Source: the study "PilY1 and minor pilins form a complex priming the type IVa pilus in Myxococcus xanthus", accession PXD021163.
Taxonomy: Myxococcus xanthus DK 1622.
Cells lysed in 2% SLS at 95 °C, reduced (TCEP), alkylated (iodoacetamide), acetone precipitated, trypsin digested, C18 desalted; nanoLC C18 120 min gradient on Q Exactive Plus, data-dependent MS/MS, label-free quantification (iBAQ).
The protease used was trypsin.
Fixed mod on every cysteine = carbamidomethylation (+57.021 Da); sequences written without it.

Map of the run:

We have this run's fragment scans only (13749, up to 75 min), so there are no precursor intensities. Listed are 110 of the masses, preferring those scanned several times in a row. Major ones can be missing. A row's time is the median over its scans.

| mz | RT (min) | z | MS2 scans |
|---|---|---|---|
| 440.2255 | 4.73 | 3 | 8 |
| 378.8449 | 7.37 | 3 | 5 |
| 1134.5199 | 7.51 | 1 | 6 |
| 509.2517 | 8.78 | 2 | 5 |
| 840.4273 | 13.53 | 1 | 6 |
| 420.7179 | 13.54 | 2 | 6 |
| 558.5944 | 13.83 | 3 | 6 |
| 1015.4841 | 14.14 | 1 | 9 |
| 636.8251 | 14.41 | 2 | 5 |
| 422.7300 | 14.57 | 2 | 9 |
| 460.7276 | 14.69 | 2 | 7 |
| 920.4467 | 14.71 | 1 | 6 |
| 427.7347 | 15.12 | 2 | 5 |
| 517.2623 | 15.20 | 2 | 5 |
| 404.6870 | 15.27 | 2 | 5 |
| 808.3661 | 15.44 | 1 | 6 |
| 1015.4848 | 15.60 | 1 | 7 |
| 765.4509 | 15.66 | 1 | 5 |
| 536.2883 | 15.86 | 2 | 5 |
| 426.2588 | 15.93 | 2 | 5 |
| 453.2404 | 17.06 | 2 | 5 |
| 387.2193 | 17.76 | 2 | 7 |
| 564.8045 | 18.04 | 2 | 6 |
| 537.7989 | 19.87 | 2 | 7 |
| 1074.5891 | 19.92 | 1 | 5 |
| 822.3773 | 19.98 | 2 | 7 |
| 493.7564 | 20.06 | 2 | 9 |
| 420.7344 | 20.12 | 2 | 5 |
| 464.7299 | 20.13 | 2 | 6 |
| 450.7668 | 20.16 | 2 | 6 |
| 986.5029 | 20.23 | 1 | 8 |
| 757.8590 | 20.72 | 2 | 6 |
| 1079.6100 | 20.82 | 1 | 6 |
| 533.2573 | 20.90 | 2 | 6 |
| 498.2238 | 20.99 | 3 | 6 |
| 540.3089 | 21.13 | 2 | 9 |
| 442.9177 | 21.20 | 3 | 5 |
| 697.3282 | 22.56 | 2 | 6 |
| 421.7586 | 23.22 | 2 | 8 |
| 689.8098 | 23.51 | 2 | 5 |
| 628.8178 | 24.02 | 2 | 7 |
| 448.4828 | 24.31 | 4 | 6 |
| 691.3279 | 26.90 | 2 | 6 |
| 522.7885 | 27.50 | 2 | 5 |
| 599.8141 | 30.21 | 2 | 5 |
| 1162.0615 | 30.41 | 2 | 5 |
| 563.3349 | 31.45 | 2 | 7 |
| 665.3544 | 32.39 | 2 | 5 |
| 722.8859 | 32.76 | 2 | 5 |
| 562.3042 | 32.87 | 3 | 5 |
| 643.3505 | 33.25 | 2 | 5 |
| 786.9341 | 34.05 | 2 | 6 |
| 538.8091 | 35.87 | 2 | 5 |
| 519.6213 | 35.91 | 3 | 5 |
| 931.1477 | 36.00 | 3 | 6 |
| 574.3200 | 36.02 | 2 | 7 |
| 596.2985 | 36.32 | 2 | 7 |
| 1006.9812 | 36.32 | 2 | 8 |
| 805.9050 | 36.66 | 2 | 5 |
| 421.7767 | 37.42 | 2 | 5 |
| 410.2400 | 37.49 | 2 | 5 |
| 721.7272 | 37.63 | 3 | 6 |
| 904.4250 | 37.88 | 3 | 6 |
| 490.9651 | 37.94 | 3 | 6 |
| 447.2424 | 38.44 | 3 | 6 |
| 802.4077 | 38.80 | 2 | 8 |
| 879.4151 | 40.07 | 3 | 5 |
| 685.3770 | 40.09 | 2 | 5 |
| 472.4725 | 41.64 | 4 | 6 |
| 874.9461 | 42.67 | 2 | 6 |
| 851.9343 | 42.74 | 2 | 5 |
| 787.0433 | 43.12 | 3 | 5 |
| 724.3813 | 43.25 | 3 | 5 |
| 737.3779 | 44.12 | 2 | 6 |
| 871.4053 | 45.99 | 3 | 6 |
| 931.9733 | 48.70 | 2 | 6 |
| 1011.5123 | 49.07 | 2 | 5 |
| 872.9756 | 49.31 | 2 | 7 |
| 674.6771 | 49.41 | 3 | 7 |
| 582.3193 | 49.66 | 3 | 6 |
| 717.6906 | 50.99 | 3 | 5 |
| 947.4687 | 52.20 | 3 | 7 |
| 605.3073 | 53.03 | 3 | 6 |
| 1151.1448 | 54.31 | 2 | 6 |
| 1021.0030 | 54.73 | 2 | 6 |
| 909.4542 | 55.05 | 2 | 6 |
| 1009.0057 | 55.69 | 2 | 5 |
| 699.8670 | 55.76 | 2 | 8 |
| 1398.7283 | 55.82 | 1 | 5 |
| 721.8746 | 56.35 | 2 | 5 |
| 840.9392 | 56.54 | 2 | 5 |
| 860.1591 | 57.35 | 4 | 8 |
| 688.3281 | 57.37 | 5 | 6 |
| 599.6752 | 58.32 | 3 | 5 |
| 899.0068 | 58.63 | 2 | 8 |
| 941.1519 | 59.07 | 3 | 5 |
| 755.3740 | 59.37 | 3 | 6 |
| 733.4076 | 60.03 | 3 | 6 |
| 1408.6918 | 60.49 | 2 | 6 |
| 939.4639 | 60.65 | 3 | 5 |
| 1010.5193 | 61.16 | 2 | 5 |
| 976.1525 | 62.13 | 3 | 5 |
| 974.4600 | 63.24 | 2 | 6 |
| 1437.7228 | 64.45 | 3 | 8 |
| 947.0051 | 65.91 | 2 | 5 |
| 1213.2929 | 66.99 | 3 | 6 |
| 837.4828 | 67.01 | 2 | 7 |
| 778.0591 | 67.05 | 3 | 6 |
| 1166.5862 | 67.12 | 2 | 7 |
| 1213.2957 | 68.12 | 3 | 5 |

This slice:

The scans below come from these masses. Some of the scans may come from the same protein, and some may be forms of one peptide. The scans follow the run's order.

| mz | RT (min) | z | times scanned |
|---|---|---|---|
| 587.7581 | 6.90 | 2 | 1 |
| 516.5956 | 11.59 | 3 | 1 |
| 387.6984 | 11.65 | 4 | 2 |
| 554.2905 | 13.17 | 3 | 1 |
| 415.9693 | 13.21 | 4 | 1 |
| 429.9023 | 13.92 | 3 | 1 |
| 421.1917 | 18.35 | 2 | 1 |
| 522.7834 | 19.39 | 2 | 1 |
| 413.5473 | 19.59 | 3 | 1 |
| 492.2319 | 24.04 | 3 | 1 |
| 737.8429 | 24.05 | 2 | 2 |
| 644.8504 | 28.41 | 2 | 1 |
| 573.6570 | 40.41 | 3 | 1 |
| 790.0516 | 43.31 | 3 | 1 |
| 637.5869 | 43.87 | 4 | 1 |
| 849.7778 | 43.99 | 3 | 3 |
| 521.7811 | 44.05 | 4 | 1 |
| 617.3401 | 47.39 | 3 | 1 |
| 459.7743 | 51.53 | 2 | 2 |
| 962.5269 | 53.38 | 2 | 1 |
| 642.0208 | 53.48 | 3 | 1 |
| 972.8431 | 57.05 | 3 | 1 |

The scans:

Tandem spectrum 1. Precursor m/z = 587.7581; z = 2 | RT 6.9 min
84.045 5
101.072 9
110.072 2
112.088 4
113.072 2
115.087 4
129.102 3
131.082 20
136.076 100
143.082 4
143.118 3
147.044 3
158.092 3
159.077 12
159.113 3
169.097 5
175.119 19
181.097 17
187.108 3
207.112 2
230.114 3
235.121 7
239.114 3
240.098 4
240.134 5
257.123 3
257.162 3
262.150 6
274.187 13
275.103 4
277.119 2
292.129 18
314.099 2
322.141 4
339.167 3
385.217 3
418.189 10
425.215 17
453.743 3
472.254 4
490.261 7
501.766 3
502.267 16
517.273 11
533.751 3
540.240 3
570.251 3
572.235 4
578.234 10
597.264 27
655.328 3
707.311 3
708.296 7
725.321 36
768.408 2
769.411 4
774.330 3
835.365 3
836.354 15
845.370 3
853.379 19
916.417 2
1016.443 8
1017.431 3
Sequences that fit:
- SAYQQGDYSR - very high
Protein: Lipoprotein (MXAN_5683, Q1D0K2)
Fragment ions:
84.045: immonium Q-17
101.072: immonium Q
112.088: immonium R-17
131.082: a2
136.076: immonium Y
158.092: y1-17
159.077: b2
175.119: y1
257.123: internal-QQ
262.150: y2
292.129: internal-YQ
322.141: b3
418.189: y7-18^2+
425.215: y3
540.240: y4
597.264: y5
707.311: y6-18
708.296: y6-17
725.321: y6
835.365: y7-18
836.354: y7-17
853.379: y7
1016.443: y8

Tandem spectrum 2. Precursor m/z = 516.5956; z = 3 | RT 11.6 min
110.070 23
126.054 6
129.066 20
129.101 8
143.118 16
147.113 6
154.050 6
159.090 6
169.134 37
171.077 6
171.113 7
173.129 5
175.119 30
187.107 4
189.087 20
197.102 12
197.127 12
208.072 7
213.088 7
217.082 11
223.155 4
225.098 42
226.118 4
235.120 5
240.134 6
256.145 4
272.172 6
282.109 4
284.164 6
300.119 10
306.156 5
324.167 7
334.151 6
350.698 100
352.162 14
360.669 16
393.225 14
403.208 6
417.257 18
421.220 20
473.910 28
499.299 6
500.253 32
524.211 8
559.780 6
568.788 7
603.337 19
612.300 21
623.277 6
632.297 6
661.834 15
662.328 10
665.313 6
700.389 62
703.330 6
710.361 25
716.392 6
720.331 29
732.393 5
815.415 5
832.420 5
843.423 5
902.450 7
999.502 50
Sequences that fit:
- GAPVSHPSDPWNKR - very high
Protein: NADH-quinone oxidoreductase subunit I (nuoI, Q1D8T0)
Fragment ions:
110.070: immonium H
129.066: b2
159.090: immonium W
169.134: internal-PV-28
175.119: y1
187.107: internal-VS
197.102: internal-SH-28
197.127: internal-PV
213.088: internal-DP
225.098: internal-SH
226.118: b3
235.120: internal-HP
282.109: internal-PSD-18
300.119: internal-PSD
306.156: internal-VSH-18
324.167: internal-VSH
350.698: y5^2+
417.257: y3
421.220: internal-PVSH
473.910: y12^3+
500.253: y8^2+
559.780: y9-18^2+
568.788: y9^2+
603.337: y4
612.300: y10^2+
661.834: y11^2+
700.389: y5
710.361: y12^2+
815.415: y6
902.450: y7
999.502: y8

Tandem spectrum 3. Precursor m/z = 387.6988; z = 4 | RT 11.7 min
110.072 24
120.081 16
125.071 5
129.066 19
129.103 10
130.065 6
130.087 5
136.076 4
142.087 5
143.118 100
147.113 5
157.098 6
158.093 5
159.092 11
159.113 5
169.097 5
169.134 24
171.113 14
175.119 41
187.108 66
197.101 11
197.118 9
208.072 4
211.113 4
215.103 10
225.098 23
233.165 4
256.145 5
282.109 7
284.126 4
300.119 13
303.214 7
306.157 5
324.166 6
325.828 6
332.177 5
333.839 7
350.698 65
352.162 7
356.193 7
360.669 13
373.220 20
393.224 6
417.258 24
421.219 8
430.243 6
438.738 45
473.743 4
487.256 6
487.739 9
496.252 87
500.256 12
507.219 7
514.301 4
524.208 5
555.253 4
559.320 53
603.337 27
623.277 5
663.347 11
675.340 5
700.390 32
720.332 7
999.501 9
The same neutral mass as scan 2, at another charge and at about the same time. The peaks in common include that scan's b2, y1, y3, y4, y5, y5^2+, y8 and y8^2+.
Sequences that fit:
- GAPVSHPSDPWNKR - very high
Protein: NADH-quinone oxidoreductase subunit I (nuoI, Q1D8T0)
Fragment ions:
110.072: immonium H
129.066: b2
158.093: y1-17
159.092: immonium W
175.119: y1
282.109: internal-PSD-18
300.119: internal-PSD
303.214: y2
306.157: internal-VSH-18
324.166: internal-VSH
333.839: y8^3+
350.698: y5^2+
417.258: y3
421.219: internal-PVSH
500.256: y8^2+
603.337: y4
700.390: y5
999.501: y8

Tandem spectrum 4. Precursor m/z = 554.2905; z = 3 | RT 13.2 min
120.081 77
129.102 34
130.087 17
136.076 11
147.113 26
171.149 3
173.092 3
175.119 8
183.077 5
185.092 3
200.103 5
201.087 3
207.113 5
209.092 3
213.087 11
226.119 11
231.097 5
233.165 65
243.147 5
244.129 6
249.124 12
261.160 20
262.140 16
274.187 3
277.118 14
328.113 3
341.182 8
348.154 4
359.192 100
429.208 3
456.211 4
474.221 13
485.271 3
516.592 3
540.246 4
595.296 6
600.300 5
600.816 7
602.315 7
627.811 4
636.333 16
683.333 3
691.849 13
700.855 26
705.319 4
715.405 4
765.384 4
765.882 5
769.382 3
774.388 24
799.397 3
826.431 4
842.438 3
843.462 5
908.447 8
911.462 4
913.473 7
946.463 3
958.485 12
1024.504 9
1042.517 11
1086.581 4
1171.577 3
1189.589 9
Sequences that fit:
- IFEANKDQLKDPDK - very high
Protein: Potassium binding protein Kbp (MXAN_5478, Q1D152)
Fragment ions:
120.081: immonium F
129.102: y1-18
130.087: y1-17
147.113: y1
173.092: internal-EA-28
183.077: internal-EA-18
185.092: internal-DP-28
201.087: internal-EA
213.087: internal-DP
233.165: a2
243.147: b2-18
244.129: y2-18
249.124: internal-FE-28
261.160: b2
262.140: y2
277.118: internal-FE
328.113: internal-DPD
341.182: y3-18
348.154: internal-FEA
359.192: y3
429.208: internal-ANKD
456.211: y4-18
474.221: y4
485.271: internal-KDQL
516.592: y13^3+
600.816: y10^2+
602.315: y5
636.333: y11^2+
691.849: b12-17^2+
700.855: y12^2+
715.405: y6
765.384: y13-18^2+
765.882: y13-17^2+
774.388: y13^2+
826.431: y7-17
843.462: y7
946.463: b8
958.485: y8
1042.517: b9-17
1086.581: y9

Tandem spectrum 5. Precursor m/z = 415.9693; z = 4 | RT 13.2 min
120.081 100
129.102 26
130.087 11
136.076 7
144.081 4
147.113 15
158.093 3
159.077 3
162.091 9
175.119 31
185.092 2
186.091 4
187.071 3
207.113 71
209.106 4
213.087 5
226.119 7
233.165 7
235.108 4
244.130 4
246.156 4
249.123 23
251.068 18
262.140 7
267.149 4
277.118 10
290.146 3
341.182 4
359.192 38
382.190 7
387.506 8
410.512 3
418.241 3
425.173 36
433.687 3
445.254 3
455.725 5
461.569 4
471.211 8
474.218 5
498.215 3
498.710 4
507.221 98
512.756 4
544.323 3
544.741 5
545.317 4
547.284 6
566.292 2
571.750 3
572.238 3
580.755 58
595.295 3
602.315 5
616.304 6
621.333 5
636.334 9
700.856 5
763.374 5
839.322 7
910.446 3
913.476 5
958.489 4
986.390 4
Same neutral mass as scan 4, in a different charge state and at about the same time. The peaks in common include scan 4's y1, y2, y3, y4, y5, y8, y11^2+ and y12^2+.
Sequences that fit:
- IFEANKDQLKDPDK - very high
Protein: Potassium binding protein Kbp (MXAN_5478, Q1D152)
Fragment ions:
120.081: immonium F
129.102: y1-18
130.087: y1-17
147.113: y1
233.165: a2
244.130: y2-18
262.140: y2
341.182: y3-18
359.192: y3
474.218: y4
602.315: y5
636.334: y11^2+
700.856: y12^2+
958.489: y8

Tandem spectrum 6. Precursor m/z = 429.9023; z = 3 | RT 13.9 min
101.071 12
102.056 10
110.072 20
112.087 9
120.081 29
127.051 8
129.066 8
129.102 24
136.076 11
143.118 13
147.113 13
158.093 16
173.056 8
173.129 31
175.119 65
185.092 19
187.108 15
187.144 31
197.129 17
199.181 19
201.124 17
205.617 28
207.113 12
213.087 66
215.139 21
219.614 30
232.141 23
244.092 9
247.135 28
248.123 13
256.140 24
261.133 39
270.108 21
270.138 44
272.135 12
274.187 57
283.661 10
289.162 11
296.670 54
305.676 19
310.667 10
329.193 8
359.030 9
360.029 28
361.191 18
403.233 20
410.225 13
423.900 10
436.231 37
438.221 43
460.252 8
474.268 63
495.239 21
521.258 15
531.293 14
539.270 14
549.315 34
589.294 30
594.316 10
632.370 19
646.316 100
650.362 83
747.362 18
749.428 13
Sequences that fit:
- SRGHTVTLFNR - very high
Protein: NAD dependent epimerase/dehydratase family (MXAN_0533, Q1DEX1)
Fragment ions:
110.072: immonium H
112.087: immonium R-17
120.081: immonium F
158.093: y1-17
175.119: y1
219.614: b4^2+
261.133: b5-18^2+
270.138: b5^2+
272.135: y2-17
289.162: y2
310.667: b6-18^2+
361.191: b7-18^2+
410.225: a4
423.900: precursor-18^3+
436.231: y3
438.221: b4
521.258: b5-18
539.270: b5
549.315: y4
650.362: y5
749.428: y6

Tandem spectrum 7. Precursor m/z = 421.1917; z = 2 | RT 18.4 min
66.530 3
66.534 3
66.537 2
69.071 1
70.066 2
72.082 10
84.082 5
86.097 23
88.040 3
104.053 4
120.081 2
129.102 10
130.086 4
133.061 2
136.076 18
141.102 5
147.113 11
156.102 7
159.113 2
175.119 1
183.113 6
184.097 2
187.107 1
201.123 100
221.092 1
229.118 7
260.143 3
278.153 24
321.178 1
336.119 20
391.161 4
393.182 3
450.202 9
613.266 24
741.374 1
Sequences that fit:
- DIYGDMK - very high
Protein: Potassium binding protein Kbp (MXAN_5478, Q1D152)
Fragment ions:
84.082: immonium K-17
86.097: immonium L/I
88.040: a1
104.053: immonium M
129.102: y1-18
130.086: y1-17
136.076: immonium Y
147.113: y1
201.123: a2
221.092: internal-YG
229.118: b2
260.143: y2-18
278.153: y2
336.119: internal-YGD
393.182: y3
450.202: y4
613.266: y5

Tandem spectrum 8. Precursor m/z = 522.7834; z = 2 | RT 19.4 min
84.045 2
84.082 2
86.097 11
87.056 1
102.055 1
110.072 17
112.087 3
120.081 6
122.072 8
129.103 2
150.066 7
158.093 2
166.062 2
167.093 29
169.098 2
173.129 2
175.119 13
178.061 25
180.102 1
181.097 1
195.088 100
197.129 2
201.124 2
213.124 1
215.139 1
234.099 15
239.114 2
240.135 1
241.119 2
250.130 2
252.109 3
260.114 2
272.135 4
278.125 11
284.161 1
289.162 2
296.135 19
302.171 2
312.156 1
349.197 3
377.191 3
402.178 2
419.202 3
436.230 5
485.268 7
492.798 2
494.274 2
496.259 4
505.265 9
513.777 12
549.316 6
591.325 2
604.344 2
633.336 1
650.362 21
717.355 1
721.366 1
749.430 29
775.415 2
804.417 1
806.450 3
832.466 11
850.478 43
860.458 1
Relative to scan 6, the neutral mass is about 243.13 Da lighter. The peaks in common include that scan's y1, y2, y3, y4, y5 and y6. Shifted by that mass: that scan's b4 to 195.088 (b2 here), b5 to 296.135 (b3 here).
Sequences that fit:
- GHTVTLFNR - very high
Protein: NAD dependent epimerase/dehydratase family (MXAN_0533, Q1DEX1)
Fragment ions:
86.097: immonium L/I
87.056: immonium N
110.072: immonium H
112.087: immonium R-17
120.081: immonium F
158.093: y1-17
167.093: a2
173.129: internal-TV-28
175.119: y1
195.088: b2
197.129: internal-TL-18
201.124: internal-TV
215.139: internal-TL
239.114: internal-HT
272.135: y2-17
278.125: b3-18
284.161: internal-TVT-18
289.162: y2
296.135: b3
302.171: internal-TVT
377.191: b4-18
419.202: y3-17
436.230: y3
485.268: y8-18^2+
494.274: y8^2+
513.777: precursor-18^2+
549.316: y4
591.325: b6-18
633.336: y5-17
650.362: y5
749.430: y6
832.466: y7-18
850.478: y7

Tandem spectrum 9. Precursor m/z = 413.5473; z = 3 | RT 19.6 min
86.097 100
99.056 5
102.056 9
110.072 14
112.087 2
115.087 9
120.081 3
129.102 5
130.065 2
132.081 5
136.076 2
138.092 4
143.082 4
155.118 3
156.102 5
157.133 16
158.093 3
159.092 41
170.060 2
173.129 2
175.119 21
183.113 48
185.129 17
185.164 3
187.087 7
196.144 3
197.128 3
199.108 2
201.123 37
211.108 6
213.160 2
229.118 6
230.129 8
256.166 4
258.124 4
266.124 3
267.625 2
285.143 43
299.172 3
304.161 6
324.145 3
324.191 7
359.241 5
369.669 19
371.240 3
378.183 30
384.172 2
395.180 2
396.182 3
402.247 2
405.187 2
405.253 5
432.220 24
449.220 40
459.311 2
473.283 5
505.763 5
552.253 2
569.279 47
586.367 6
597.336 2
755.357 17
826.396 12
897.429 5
Sequences that fit:
- EVLAAWHQER - very high
Protein: NAD dependent epimerase/dehydratase family (MXAN_0533, Q1DEX1)
Fragment ions:
86.097: immonium L/I
102.056: a1
110.072: immonium H
112.087: immonium R-17
115.087: internal-AA-28
143.082: internal-AA
157.133: internal-LA-28
158.093: y1-17
159.092: immonium W
175.119: y1
185.129: internal-LA
185.164: internal-VL-28
201.123: a2
211.108: b2-18
213.160: internal-VL
229.118: b2
230.129: internal-AW-28
256.166: internal-LAA
258.124: internal-AW
266.124: internal-HQ
285.143: y4^2+
304.161: y2
324.145: internal-WH
324.191: b3-18
369.669: y5-17^2+
378.183: y5^2+
395.180: internal-AWH
405.187: y6-17^2+
432.220: y3
449.220: y7^2+
505.763: y8^2+
552.253: y4-17
569.279: y4
755.357: y5
826.396: y6
897.429: y7

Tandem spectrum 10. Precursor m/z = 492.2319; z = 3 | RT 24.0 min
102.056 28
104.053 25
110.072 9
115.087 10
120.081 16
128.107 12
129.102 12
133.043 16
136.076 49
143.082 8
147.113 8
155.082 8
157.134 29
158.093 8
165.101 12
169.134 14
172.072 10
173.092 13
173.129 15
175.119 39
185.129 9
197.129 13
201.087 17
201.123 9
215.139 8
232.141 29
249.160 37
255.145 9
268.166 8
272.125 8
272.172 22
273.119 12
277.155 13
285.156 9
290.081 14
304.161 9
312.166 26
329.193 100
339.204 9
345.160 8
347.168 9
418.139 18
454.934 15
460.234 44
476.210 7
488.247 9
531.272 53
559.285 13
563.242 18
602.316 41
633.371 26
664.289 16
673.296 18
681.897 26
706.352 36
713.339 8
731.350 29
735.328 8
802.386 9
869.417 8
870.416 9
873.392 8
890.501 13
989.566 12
Sequences that fit:
- ALCEQAAEAAMPGR - very high
Protein: NAD dependent epimerase/dehydratase family (MXAN_0533, Q1DEX1)
Fragment ions:
102.056: immonium E
104.053: immonium M
115.087: internal-AA-28
133.043: immonium C(cam)
143.082: internal-AA
155.082: internal-PG
157.134: a2
158.093: y1-17
165.101: y3^2+
173.092: internal-AE-28
175.119: y1
185.129: b2
201.087: internal-AE
232.141: y2
272.125: internal-AAE
290.081: internal-CE
312.166: y3-17
329.193: y3
345.160: b3
418.139: internal-CEQ
460.234: y4
531.272: y5
673.296: b6
713.339: y7-18
731.350: y7
802.386: y8

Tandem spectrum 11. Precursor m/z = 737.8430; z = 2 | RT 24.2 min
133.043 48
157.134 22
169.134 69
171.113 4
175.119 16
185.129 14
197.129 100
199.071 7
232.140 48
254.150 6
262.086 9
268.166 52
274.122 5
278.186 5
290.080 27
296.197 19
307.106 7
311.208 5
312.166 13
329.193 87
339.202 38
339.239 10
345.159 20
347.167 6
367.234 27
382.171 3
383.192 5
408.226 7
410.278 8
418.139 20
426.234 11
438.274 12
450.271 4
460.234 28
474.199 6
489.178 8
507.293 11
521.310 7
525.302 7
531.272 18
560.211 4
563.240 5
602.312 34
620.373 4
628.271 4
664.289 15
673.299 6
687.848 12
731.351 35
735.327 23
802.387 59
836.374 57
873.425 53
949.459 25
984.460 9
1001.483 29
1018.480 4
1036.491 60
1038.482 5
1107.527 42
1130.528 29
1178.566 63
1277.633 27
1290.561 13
Same neutral mass as scan 10, in a different charge state and at about the same time. Recurring here: that scan's b6, y1, y2, y3, y4, y5, y7 and y8.
Sequences that fit:
- ALCEQAAEAAMPGR - very high
Protein: NAD dependent epimerase/dehydratase family (MXAN_0533, Q1DEX1)
Fragment ions:
133.043: immonium C(cam)
157.134: a2
175.119: y1
185.129: b2
232.140: y2
274.122: internal-AAM
312.166: y3-17
329.193: y3
345.159: b3
418.139: internal-CEQ
460.234: y4
474.199: b4
489.178: internal-CEQA
531.272: y5
602.312: y6
673.299: b6
731.351: y7
802.387: y8
873.425: y9
984.460: y10-17
1001.483: y10
1130.528: y11
1290.561: y12
Further peaks fit a co-eluting peptide: VPVAASITATSEDGR/2 at m/z 737.38, with b2 197.129, b3 296.197, y3 347.167, b4 367.234, b5 438.274, b6 525.302, y5 563.240, y6 664.289, y7 735.327, y8 836.374, y9 949.459, y10 1036.491, y11 1107.527, y12 1178.566, y13 1277.633

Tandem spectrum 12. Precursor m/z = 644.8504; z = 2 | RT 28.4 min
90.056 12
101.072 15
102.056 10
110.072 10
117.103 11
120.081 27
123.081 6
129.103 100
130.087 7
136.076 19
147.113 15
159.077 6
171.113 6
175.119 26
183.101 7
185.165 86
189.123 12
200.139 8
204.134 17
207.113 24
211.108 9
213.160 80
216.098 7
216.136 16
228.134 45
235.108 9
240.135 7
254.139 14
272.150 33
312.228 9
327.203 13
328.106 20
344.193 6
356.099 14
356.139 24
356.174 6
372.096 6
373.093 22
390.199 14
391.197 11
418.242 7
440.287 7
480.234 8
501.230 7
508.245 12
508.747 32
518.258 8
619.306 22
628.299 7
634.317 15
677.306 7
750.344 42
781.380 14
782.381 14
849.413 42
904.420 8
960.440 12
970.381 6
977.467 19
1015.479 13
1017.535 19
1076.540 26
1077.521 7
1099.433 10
Sequences that fit:
- LVVQVMTQGEGK - very high
Protein: Patatin-like phospholipase family protein (MXAN_3780, Q1D5W1)
Fragment ions:
101.072: immonium Q
102.056: immonium E
129.103: y1-18
130.087: y1-17
147.113: y1
185.165: a2
204.134: y2
213.160: b2
312.228: b3
327.203: internal-VVQ
390.199: y4
440.287: b4
480.234: y9-18^2+
501.230: y5-17
518.258: y5
619.306: y6
750.344: y7
849.413: y8
960.440: y9-17
977.467: y9
1076.540: y10

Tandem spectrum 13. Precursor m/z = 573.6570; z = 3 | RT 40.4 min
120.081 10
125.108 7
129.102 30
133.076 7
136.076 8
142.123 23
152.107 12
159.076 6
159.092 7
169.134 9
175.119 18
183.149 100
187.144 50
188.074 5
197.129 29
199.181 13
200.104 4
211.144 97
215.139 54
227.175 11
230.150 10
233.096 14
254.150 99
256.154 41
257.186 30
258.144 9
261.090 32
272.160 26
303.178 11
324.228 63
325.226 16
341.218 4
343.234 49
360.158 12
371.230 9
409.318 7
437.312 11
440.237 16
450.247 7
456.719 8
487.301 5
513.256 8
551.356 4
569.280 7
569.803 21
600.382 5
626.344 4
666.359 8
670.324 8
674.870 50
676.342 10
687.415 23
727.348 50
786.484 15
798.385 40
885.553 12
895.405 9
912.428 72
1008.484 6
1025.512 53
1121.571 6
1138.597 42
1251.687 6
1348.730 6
Sequences that fit:
- LTGVPILLNAGTEHQR - very high
Protein: Uncharacterized protein (MXAN_0735, Q1DEC2)
Fragment ions:
159.076: internal-TG
175.119: y1
183.149: internal-PI-28
187.144: a2
197.129: b2-18
199.181: internal-IL-28
211.144: internal-PI
215.139: b2
227.175: internal-IL
254.150: b3-18
258.144: internal-TGV
272.160: b3
303.178: y2
324.228: internal-PIL
341.218: internal-LLN
343.234: a4
371.230: b4
437.312: internal-PILL
440.237: y3
456.719: y8^2+
513.256: y9^2+
551.356: internal-PILLN
569.280: y4
569.803: y10^2+
626.344: y11^2+
666.359: y12-17^2+
670.324: y5
674.870: y12^2+
727.348: y6
798.385: y7
895.405: y8-17
912.428: y8
1008.484: y9-17
1025.512: y9
1121.571: y10-17
1138.597: y10
1251.687: y11
1348.730: y12

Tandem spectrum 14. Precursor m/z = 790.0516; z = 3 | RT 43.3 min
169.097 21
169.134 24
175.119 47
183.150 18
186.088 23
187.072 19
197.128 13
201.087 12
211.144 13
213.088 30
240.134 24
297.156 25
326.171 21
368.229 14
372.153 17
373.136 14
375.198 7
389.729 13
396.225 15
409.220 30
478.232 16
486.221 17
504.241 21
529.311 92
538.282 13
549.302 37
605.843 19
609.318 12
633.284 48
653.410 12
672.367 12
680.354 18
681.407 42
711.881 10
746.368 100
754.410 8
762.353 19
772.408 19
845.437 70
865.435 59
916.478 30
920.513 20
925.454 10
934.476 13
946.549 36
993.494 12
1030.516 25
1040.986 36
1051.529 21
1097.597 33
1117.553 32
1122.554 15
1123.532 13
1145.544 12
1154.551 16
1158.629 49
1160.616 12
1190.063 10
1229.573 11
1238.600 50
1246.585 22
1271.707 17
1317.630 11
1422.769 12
Sequences that fit:
- GMVLHAAGQWAESNAVLEEAER - very high
Protein: Lipoprotein (MXAN_5683, Q1D0K2)
Fragment ions:
175.119: y1
375.198: y3
504.241: y4
538.282: b5
609.318: b6
633.284: y5
680.354: b7
746.368: y6
762.353: b15^2+
845.437: y7
865.435: b9
916.478: y8
1030.516: y9
1117.553: y10
1122.554: b11
1229.573: y11-17
1246.585: y11
1317.630: y12

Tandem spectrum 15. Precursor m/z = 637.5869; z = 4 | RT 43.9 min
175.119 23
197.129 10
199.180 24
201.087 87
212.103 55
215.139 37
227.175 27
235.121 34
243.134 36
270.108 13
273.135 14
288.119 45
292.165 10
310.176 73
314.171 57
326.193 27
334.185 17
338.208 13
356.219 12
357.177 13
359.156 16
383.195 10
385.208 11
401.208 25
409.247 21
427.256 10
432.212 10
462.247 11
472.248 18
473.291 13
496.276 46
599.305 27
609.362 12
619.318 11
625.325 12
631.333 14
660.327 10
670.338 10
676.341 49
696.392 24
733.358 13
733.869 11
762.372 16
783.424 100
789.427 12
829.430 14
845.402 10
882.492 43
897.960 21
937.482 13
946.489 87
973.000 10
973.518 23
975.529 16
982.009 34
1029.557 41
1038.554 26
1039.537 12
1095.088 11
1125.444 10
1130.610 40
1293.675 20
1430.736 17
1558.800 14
Sequences that fit:
- ASAELLAPHVQHYTFVSSISVYK - very high
Protein: NAD dependent epimerase/dehydratase family (MXAN_0533, Q1DEX1)
Fragment ions:
199.180: internal-LL-28
201.087: internal-AE
212.103: b3-18
215.139: internal-EL-28
227.175: internal-LL
235.121: internal-PH
243.134: internal-EL
270.108: internal-SAE-18
288.119: internal-SAE
292.165: y2-18
310.176: y2
314.171: internal-AEL
334.185: internal-PHV
338.208: internal-ELL-18
356.219: internal-ELL
359.156: b4
409.247: y3
427.256: internal-AELL
462.247: internal-PHVQ
472.248: b5
496.276: y4
599.305: internal-PHVQH
609.362: y5
619.318: b12-17^2+
631.333: y16^3+
696.392: y6
762.372: internal-PHVQHY
783.424: y7
829.430: y14^2+
882.492: y8
897.960: y15^2+
937.482: y16-18^2+
946.489: y16^2+
973.000: y17-18^2+
982.009: y17^2+
1029.557: y9
1038.554: y18^2+
1095.088: y19^2+
1130.610: y10
1293.675: y11
1430.736: y12
1558.800: y13

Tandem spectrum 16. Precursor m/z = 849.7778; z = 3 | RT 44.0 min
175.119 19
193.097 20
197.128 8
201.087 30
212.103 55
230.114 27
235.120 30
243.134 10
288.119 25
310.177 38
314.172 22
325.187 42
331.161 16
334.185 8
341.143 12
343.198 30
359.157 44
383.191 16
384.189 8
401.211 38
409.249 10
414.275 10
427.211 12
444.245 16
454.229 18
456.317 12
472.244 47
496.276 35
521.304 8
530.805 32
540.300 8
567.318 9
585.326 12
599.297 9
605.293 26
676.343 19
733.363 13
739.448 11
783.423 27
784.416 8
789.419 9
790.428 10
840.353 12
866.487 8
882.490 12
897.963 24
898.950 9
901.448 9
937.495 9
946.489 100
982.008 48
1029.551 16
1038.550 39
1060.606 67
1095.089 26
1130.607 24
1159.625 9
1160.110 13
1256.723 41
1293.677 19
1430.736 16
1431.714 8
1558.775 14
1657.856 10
The same neutral mass as scan 15, in a different charge state and at about the same time. Recurring here: that scan's y11, y12, y13, y15^2+, y16^2+, y17^2+, y18^2+ and y19^2+.
Sequences that fit:
- ASAELLAPHVQHYTFVSSISVYK - very high
Protein: NAD dependent epimerase/dehydratase family (MXAN_0533, Q1DEX1)
Fragment ions:
201.087: internal-AE
212.103: b3-18
230.114: b3
235.120: internal-PH
243.134: internal-EL
288.119: internal-SAE
310.177: y2
314.172: internal-AEL
331.161: a4
334.185: internal-PHV
341.143: b4-18
359.157: b4
409.249: y3
444.245: a5
454.229: b5-18
472.244: b5
496.276: y4
567.318: b6-18
585.326: b6
783.423: y7
882.490: y8
897.963: y15^2+
937.495: y16-18^2+
946.489: y16^2+
982.008: y17^2+
1029.551: y9
1038.550: y18^2+
1095.089: y19^2+
1130.607: y10
1159.625: y20^2+
1293.677: y11
1430.736: y12
1558.775: y13
1657.856: y14

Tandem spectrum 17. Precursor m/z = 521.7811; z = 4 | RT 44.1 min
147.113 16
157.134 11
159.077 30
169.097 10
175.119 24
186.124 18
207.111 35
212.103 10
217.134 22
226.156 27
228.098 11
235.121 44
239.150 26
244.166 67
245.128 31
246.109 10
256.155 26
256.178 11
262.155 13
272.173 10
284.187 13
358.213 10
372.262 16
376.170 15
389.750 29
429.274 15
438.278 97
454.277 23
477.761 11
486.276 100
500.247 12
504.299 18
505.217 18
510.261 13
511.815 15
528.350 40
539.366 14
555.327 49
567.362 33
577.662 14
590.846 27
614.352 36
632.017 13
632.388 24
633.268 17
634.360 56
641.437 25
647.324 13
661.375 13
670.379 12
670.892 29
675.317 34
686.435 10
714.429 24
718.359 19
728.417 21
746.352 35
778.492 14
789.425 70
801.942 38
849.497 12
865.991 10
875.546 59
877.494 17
Sequences that fit:
- LPFMEGAASASFPHIGVKPK - very high
Protein: Patatin-like phospholipase family protein (MXAN_3780, Q1D5W1)
Fragment ions:
147.113: y1
159.077: internal-AS
217.134: internal-PF-28
226.156: y2-18
228.098: internal-SAS-18
235.121: internal-PH
244.166: y2
245.128: internal-PF
246.109: internal-SAS
358.213: b3
372.262: y3
376.170: internal-PFM
389.750: y7^2+
438.278: y8^2+
511.815: y9^2+
528.350: y5
555.327: y10^2+
590.846: y11^2+
632.388: internal-PHIGVK
633.268: internal-PFMEGA
634.360: y12^2+
641.437: y6
647.324: a6
675.317: b6
718.359: a7
746.352: b7
778.492: y7
789.425: y16-18^2+
875.546: y8

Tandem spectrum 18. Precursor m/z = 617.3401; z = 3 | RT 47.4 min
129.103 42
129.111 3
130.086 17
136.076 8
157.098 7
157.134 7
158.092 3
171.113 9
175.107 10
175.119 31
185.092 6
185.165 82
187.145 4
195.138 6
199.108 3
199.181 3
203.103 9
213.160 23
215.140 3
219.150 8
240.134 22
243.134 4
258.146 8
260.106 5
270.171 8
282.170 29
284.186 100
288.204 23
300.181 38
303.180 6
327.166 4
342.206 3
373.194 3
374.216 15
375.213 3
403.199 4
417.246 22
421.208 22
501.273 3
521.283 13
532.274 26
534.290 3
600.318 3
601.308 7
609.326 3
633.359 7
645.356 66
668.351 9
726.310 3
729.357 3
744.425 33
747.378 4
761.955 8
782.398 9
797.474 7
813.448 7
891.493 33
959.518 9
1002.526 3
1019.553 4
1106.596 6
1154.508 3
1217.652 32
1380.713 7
Sequences that fit:
- VIEKYPTQFVIDELR - very high
Protein: NADH-quinone oxidoreductase subunit I (nuoI, Q1D8T0)
Fragment ions:
136.076: immonium Y
158.092: y1-17
171.113: internal-PT-28
175.119: y1
185.165: a2
199.108: internal-PT
213.160: b2
215.140: internal-IE-28
240.134: internal-EK-18
243.134: internal-IE
258.146: internal-EK
288.204: y2
327.166: internal-PTQ
342.206: b3
403.199: internal-EKY-18
417.246: y3
421.208: internal-EKY
501.273: y8-18^2+
532.274: y4
534.290: internal-IEKY
600.318: y10-18^2+
609.326: y10^2+
633.359: b5
645.356: y5
744.425: y6
813.448: b7-18
891.493: y7
959.518: b8
1002.526: y8-17
1019.553: y8
1106.596: b9
1217.652: y10
1380.713: y11

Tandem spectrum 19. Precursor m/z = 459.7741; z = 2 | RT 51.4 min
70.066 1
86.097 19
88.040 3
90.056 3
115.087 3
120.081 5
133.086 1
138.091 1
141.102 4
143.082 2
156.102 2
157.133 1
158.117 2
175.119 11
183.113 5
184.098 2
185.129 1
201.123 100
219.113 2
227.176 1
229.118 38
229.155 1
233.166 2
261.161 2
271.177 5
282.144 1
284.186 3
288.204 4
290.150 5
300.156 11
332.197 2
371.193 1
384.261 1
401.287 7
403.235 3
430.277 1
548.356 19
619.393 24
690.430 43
Sequences that fit:
- DLAAFIIR - very high
Protein: NAD dependent epimerase/dehydratase family (MXAN_0533, Q1DEX1)
Fragment ions:
86.097: immonium L/I
88.040: a1
115.087: internal-AA-28
120.081: immonium F
143.082: internal-AA
157.133: internal-LA-28
175.119: y1
185.129: internal-LA
201.123: a2
219.113: internal-AF
227.176: internal-II
229.118: b2
233.166: internal-FI-28
261.161: internal-FI
271.177: y2-17
282.144: b3-18
288.204: y2
290.150: internal-AAF
300.156: b3
332.197: internal-AFI
371.193: b4
384.261: y3-17
401.287: y3
403.235: internal-LAAF
548.356: y4
619.393: y5
690.430: y6

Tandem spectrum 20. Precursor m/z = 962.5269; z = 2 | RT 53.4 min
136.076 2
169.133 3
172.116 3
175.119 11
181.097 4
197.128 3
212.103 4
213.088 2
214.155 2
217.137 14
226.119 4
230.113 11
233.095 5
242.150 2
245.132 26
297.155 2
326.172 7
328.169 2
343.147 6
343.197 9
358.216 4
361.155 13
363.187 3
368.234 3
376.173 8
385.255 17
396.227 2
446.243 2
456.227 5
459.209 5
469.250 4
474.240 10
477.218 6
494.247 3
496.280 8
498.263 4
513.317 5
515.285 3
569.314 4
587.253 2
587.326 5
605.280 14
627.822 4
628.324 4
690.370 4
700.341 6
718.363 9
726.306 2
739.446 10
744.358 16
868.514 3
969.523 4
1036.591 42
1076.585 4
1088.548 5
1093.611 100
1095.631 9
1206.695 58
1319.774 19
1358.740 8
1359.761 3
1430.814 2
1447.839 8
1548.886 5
Sequences that fit:
- MLMTQIIGPAQNIQPIR - very high
Protein: Uncharacterized protein (MXAN_0735, Q1DEC2)
Fragment ions:
175.119: y1
212.103: internal-TQ-18
214.155: internal-QI-28
217.137: a2
226.119: internal-QP
230.113: internal-TQ
233.095: internal-MT
242.150: internal-QI
245.132: b2
297.155: internal-PAQ
343.197: internal-TQI
361.155: internal-MTQ
376.173: b3
385.255: y3
459.209: b4-18
474.240: internal-LMTQ
477.218: b4
513.317: y4
605.280: b5
690.370: a6
718.363: b6
1036.591: y9
1076.585: y10-17
1093.611: y10
1206.695: y11
1319.774: y12
1430.814: y13-17
1447.839: y13
1548.886: y14

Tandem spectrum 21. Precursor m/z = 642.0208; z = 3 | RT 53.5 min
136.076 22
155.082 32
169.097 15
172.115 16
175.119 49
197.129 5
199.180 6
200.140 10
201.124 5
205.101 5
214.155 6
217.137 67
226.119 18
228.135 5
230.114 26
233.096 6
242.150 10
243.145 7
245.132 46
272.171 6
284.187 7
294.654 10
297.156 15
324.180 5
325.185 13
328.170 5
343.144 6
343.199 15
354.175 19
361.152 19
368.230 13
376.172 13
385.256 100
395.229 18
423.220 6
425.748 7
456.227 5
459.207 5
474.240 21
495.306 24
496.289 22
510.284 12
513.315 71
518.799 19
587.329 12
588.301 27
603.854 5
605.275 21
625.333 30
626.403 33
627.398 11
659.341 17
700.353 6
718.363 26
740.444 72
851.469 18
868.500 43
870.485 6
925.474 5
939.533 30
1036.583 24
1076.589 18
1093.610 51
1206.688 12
The same neutral mass as scan 20, at another charge and at about the same time. Shared peaks include that scan's b5, b6, y1, y3, y4, y9, y10 and y11.
Sequences that fit:
- MLMTQIIGPAQNIQPIR - very high
Protein: Uncharacterized protein (MXAN_0735, Q1DEC2)
Fragment ions:
155.082: internal-GP
169.097: internal-PA
175.119: y1
200.140: internal-NI-28
205.101: internal-MT-28
214.155: internal-QI-28
217.137: a2
226.119: internal-QP
228.135: internal-NI
230.114: internal-TQ
233.096: internal-MT
242.150: internal-QI
245.132: b2
297.156: internal-PAQ
325.185: internal-TQI-18
343.144: internal-MTQ-18
343.199: internal-TQI
354.175: internal-GPAQ
361.152: internal-MTQ
368.230: y3-17
376.172: b3
385.256: y3
459.207: b4-18
474.240: internal-LMTQ
495.306: y4-18
496.289: y4-17
510.284: y9-17^2+
513.315: y4
518.799: y9^2+
603.854: y11^2+
605.275: b5
626.403: y5
700.353: b6-18
718.363: b6
740.444: y6
851.469: y7-17
868.500: y7
939.533: y8
1036.583: y9
1076.589: y10-17
1093.610: y10
1206.688: y11

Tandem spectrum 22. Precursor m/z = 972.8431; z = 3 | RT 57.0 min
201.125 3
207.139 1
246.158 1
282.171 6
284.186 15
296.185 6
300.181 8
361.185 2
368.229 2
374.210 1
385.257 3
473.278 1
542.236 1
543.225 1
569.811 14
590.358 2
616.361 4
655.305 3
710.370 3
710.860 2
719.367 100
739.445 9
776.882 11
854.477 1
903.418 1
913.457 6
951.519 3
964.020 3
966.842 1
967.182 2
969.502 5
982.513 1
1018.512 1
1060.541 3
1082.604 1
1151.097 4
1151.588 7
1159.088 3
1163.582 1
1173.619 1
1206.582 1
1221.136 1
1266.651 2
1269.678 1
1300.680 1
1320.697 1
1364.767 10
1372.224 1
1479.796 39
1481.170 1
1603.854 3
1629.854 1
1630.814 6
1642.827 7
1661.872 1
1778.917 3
Sequences that fit:
- VFNVRPGLIVGPDDPSDRFTYWPLR - high
Protein: NAD dependent epimerase/dehydratase family (MXAN_0533, Q1DEX1)
Fragment ions:
361.185: b3
368.229: y3-17
385.257: y3
569.811: y8^2+
616.361: b5
710.370: y11-18^2+
710.860: y11-17^2+
719.367: y11^2+
776.882: y12^2+
966.842: precursor-18^3+
967.182: precursor-17^3+
982.513: y7
1151.097: y20^2+
1173.619: b21^2+
1266.651: b22^2+
1269.678: y22-18^2+
1364.767: b13
1479.796: b14
1778.917: b17

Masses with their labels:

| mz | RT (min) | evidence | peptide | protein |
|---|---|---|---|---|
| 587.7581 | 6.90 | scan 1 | SAYQQGDYSR | Lipoprotein (Q1D0K2) |
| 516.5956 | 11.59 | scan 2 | GAPVSHPSDPWNKR | nuoI |
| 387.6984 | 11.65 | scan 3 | GAPVSHPSDPWNKR | nuoI |
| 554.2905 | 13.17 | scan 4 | IFEANKDQLKDPDK | Potassium binding protein Kbp (Q1D152) |
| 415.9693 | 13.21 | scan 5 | IFEANKDQLKDPDK | Potassium binding protein Kbp (Q1D152) |
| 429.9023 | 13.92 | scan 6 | SRGHTVTLFNR | NAD dependent epimerase/dehydratase family (Q1DEX1) |
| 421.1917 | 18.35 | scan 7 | DIYGDMK | Potassium binding protein Kbp (Q1D152) |
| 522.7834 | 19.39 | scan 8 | GHTVTLFNR | NAD dependent epimerase/dehydratase family (Q1DEX1) |
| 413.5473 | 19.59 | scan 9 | EVLAAWHQER | NAD dependent epimerase/dehydratase family (Q1DEX1) |
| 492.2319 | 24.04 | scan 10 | ALCEQAAEAAMPGR | NAD dependent epimerase/dehydratase family (Q1DEX1) |
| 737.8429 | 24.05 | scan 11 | ALCEQAAEAAMPGR | NAD dependent epimerase/dehydratase family (Q1DEX1) |
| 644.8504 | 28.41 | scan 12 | LVVQVMTQGEGK | Patatin-like phospholipase family protein (Q1D5W1) |
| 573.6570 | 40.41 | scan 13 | LTGVPILLNAGTEHQR | Uncharacterized protein (Q1DEC2) |
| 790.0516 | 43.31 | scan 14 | GMVLHAAGQWAESNAVLEEAER | Lipoprotein (Q1D0K2) |
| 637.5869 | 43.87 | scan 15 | ASAELLAPHVQHYTFVSSISVYK | NAD dependent epimerase/dehydratase family (Q1DEX1) |
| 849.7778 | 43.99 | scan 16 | ASAELLAPHVQHYTFVSSISVYK | NAD dependent epimerase/dehydratase family (Q1DEX1) |
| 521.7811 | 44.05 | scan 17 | LPFMEGAASASFPHIGVKPK | Patatin-like phospholipase family protein (Q1D5W1) |
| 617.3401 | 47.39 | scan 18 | VIEKYPTQFVIDELR | nuoI |
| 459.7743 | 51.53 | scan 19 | DLAAFIIR | NAD dependent epimerase/dehydratase family (Q1DEX1) |
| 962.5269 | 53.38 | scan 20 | MLMTQIIGPAQNIQPIR | Uncharacterized protein (Q1DEC2) |
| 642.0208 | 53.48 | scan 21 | MLMTQIIGPAQNIQPIR | Uncharacterized protein (Q1DEC2) |
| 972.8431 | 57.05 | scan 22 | VFNVRPGLIVGPDDPSDRFTYWPLR | NAD dependent epimerase/dehydratase family (Q1DEX1) |

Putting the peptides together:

- Scans 1 and 14: 2 peptides of Lipoprotein (MXAN_5683, Q1D0K2). These scans cover residues 42-51 and 76-97 of its 418 residues.
- Scans 2, 3 and 18: 2 peptides of NADH-quinone oxidoreductase subunit I (nuoI, Q1D8T0). These scans cover residues 121-135 and 178-191 of its 254 residues.
- Scans 4, 5 and 7: 2 peptides of Potassium binding protein Kbp (MXAN_5478, Q1D152). These scans cover residues 45-51 and 56-69 of its 86 residues.
- Scans 6, 8, 9, 10, 11, 15, 16, 19 and 22: 7 peptides of NAD dependent epimerase/dehydratase family (MXAN_0533, Q1DEX1). These scans cover residues 71-81, 131-153, 186-224, 248-255 and 376-385 of its 391 residues.
- Scans 12 and 17: 2 peptides of Patatin-like phospholipase family protein (MXAN_3780, Q1D5W1). These scans cover residues 320-331 and 336-355 of its 881 residues.
- Scans 13, 20 and 21: 2 peptides of Uncharacterized protein (MXAN_0735, Q1DEC2). These scans cover residues 197-212 and 381-397 of its 631 residues.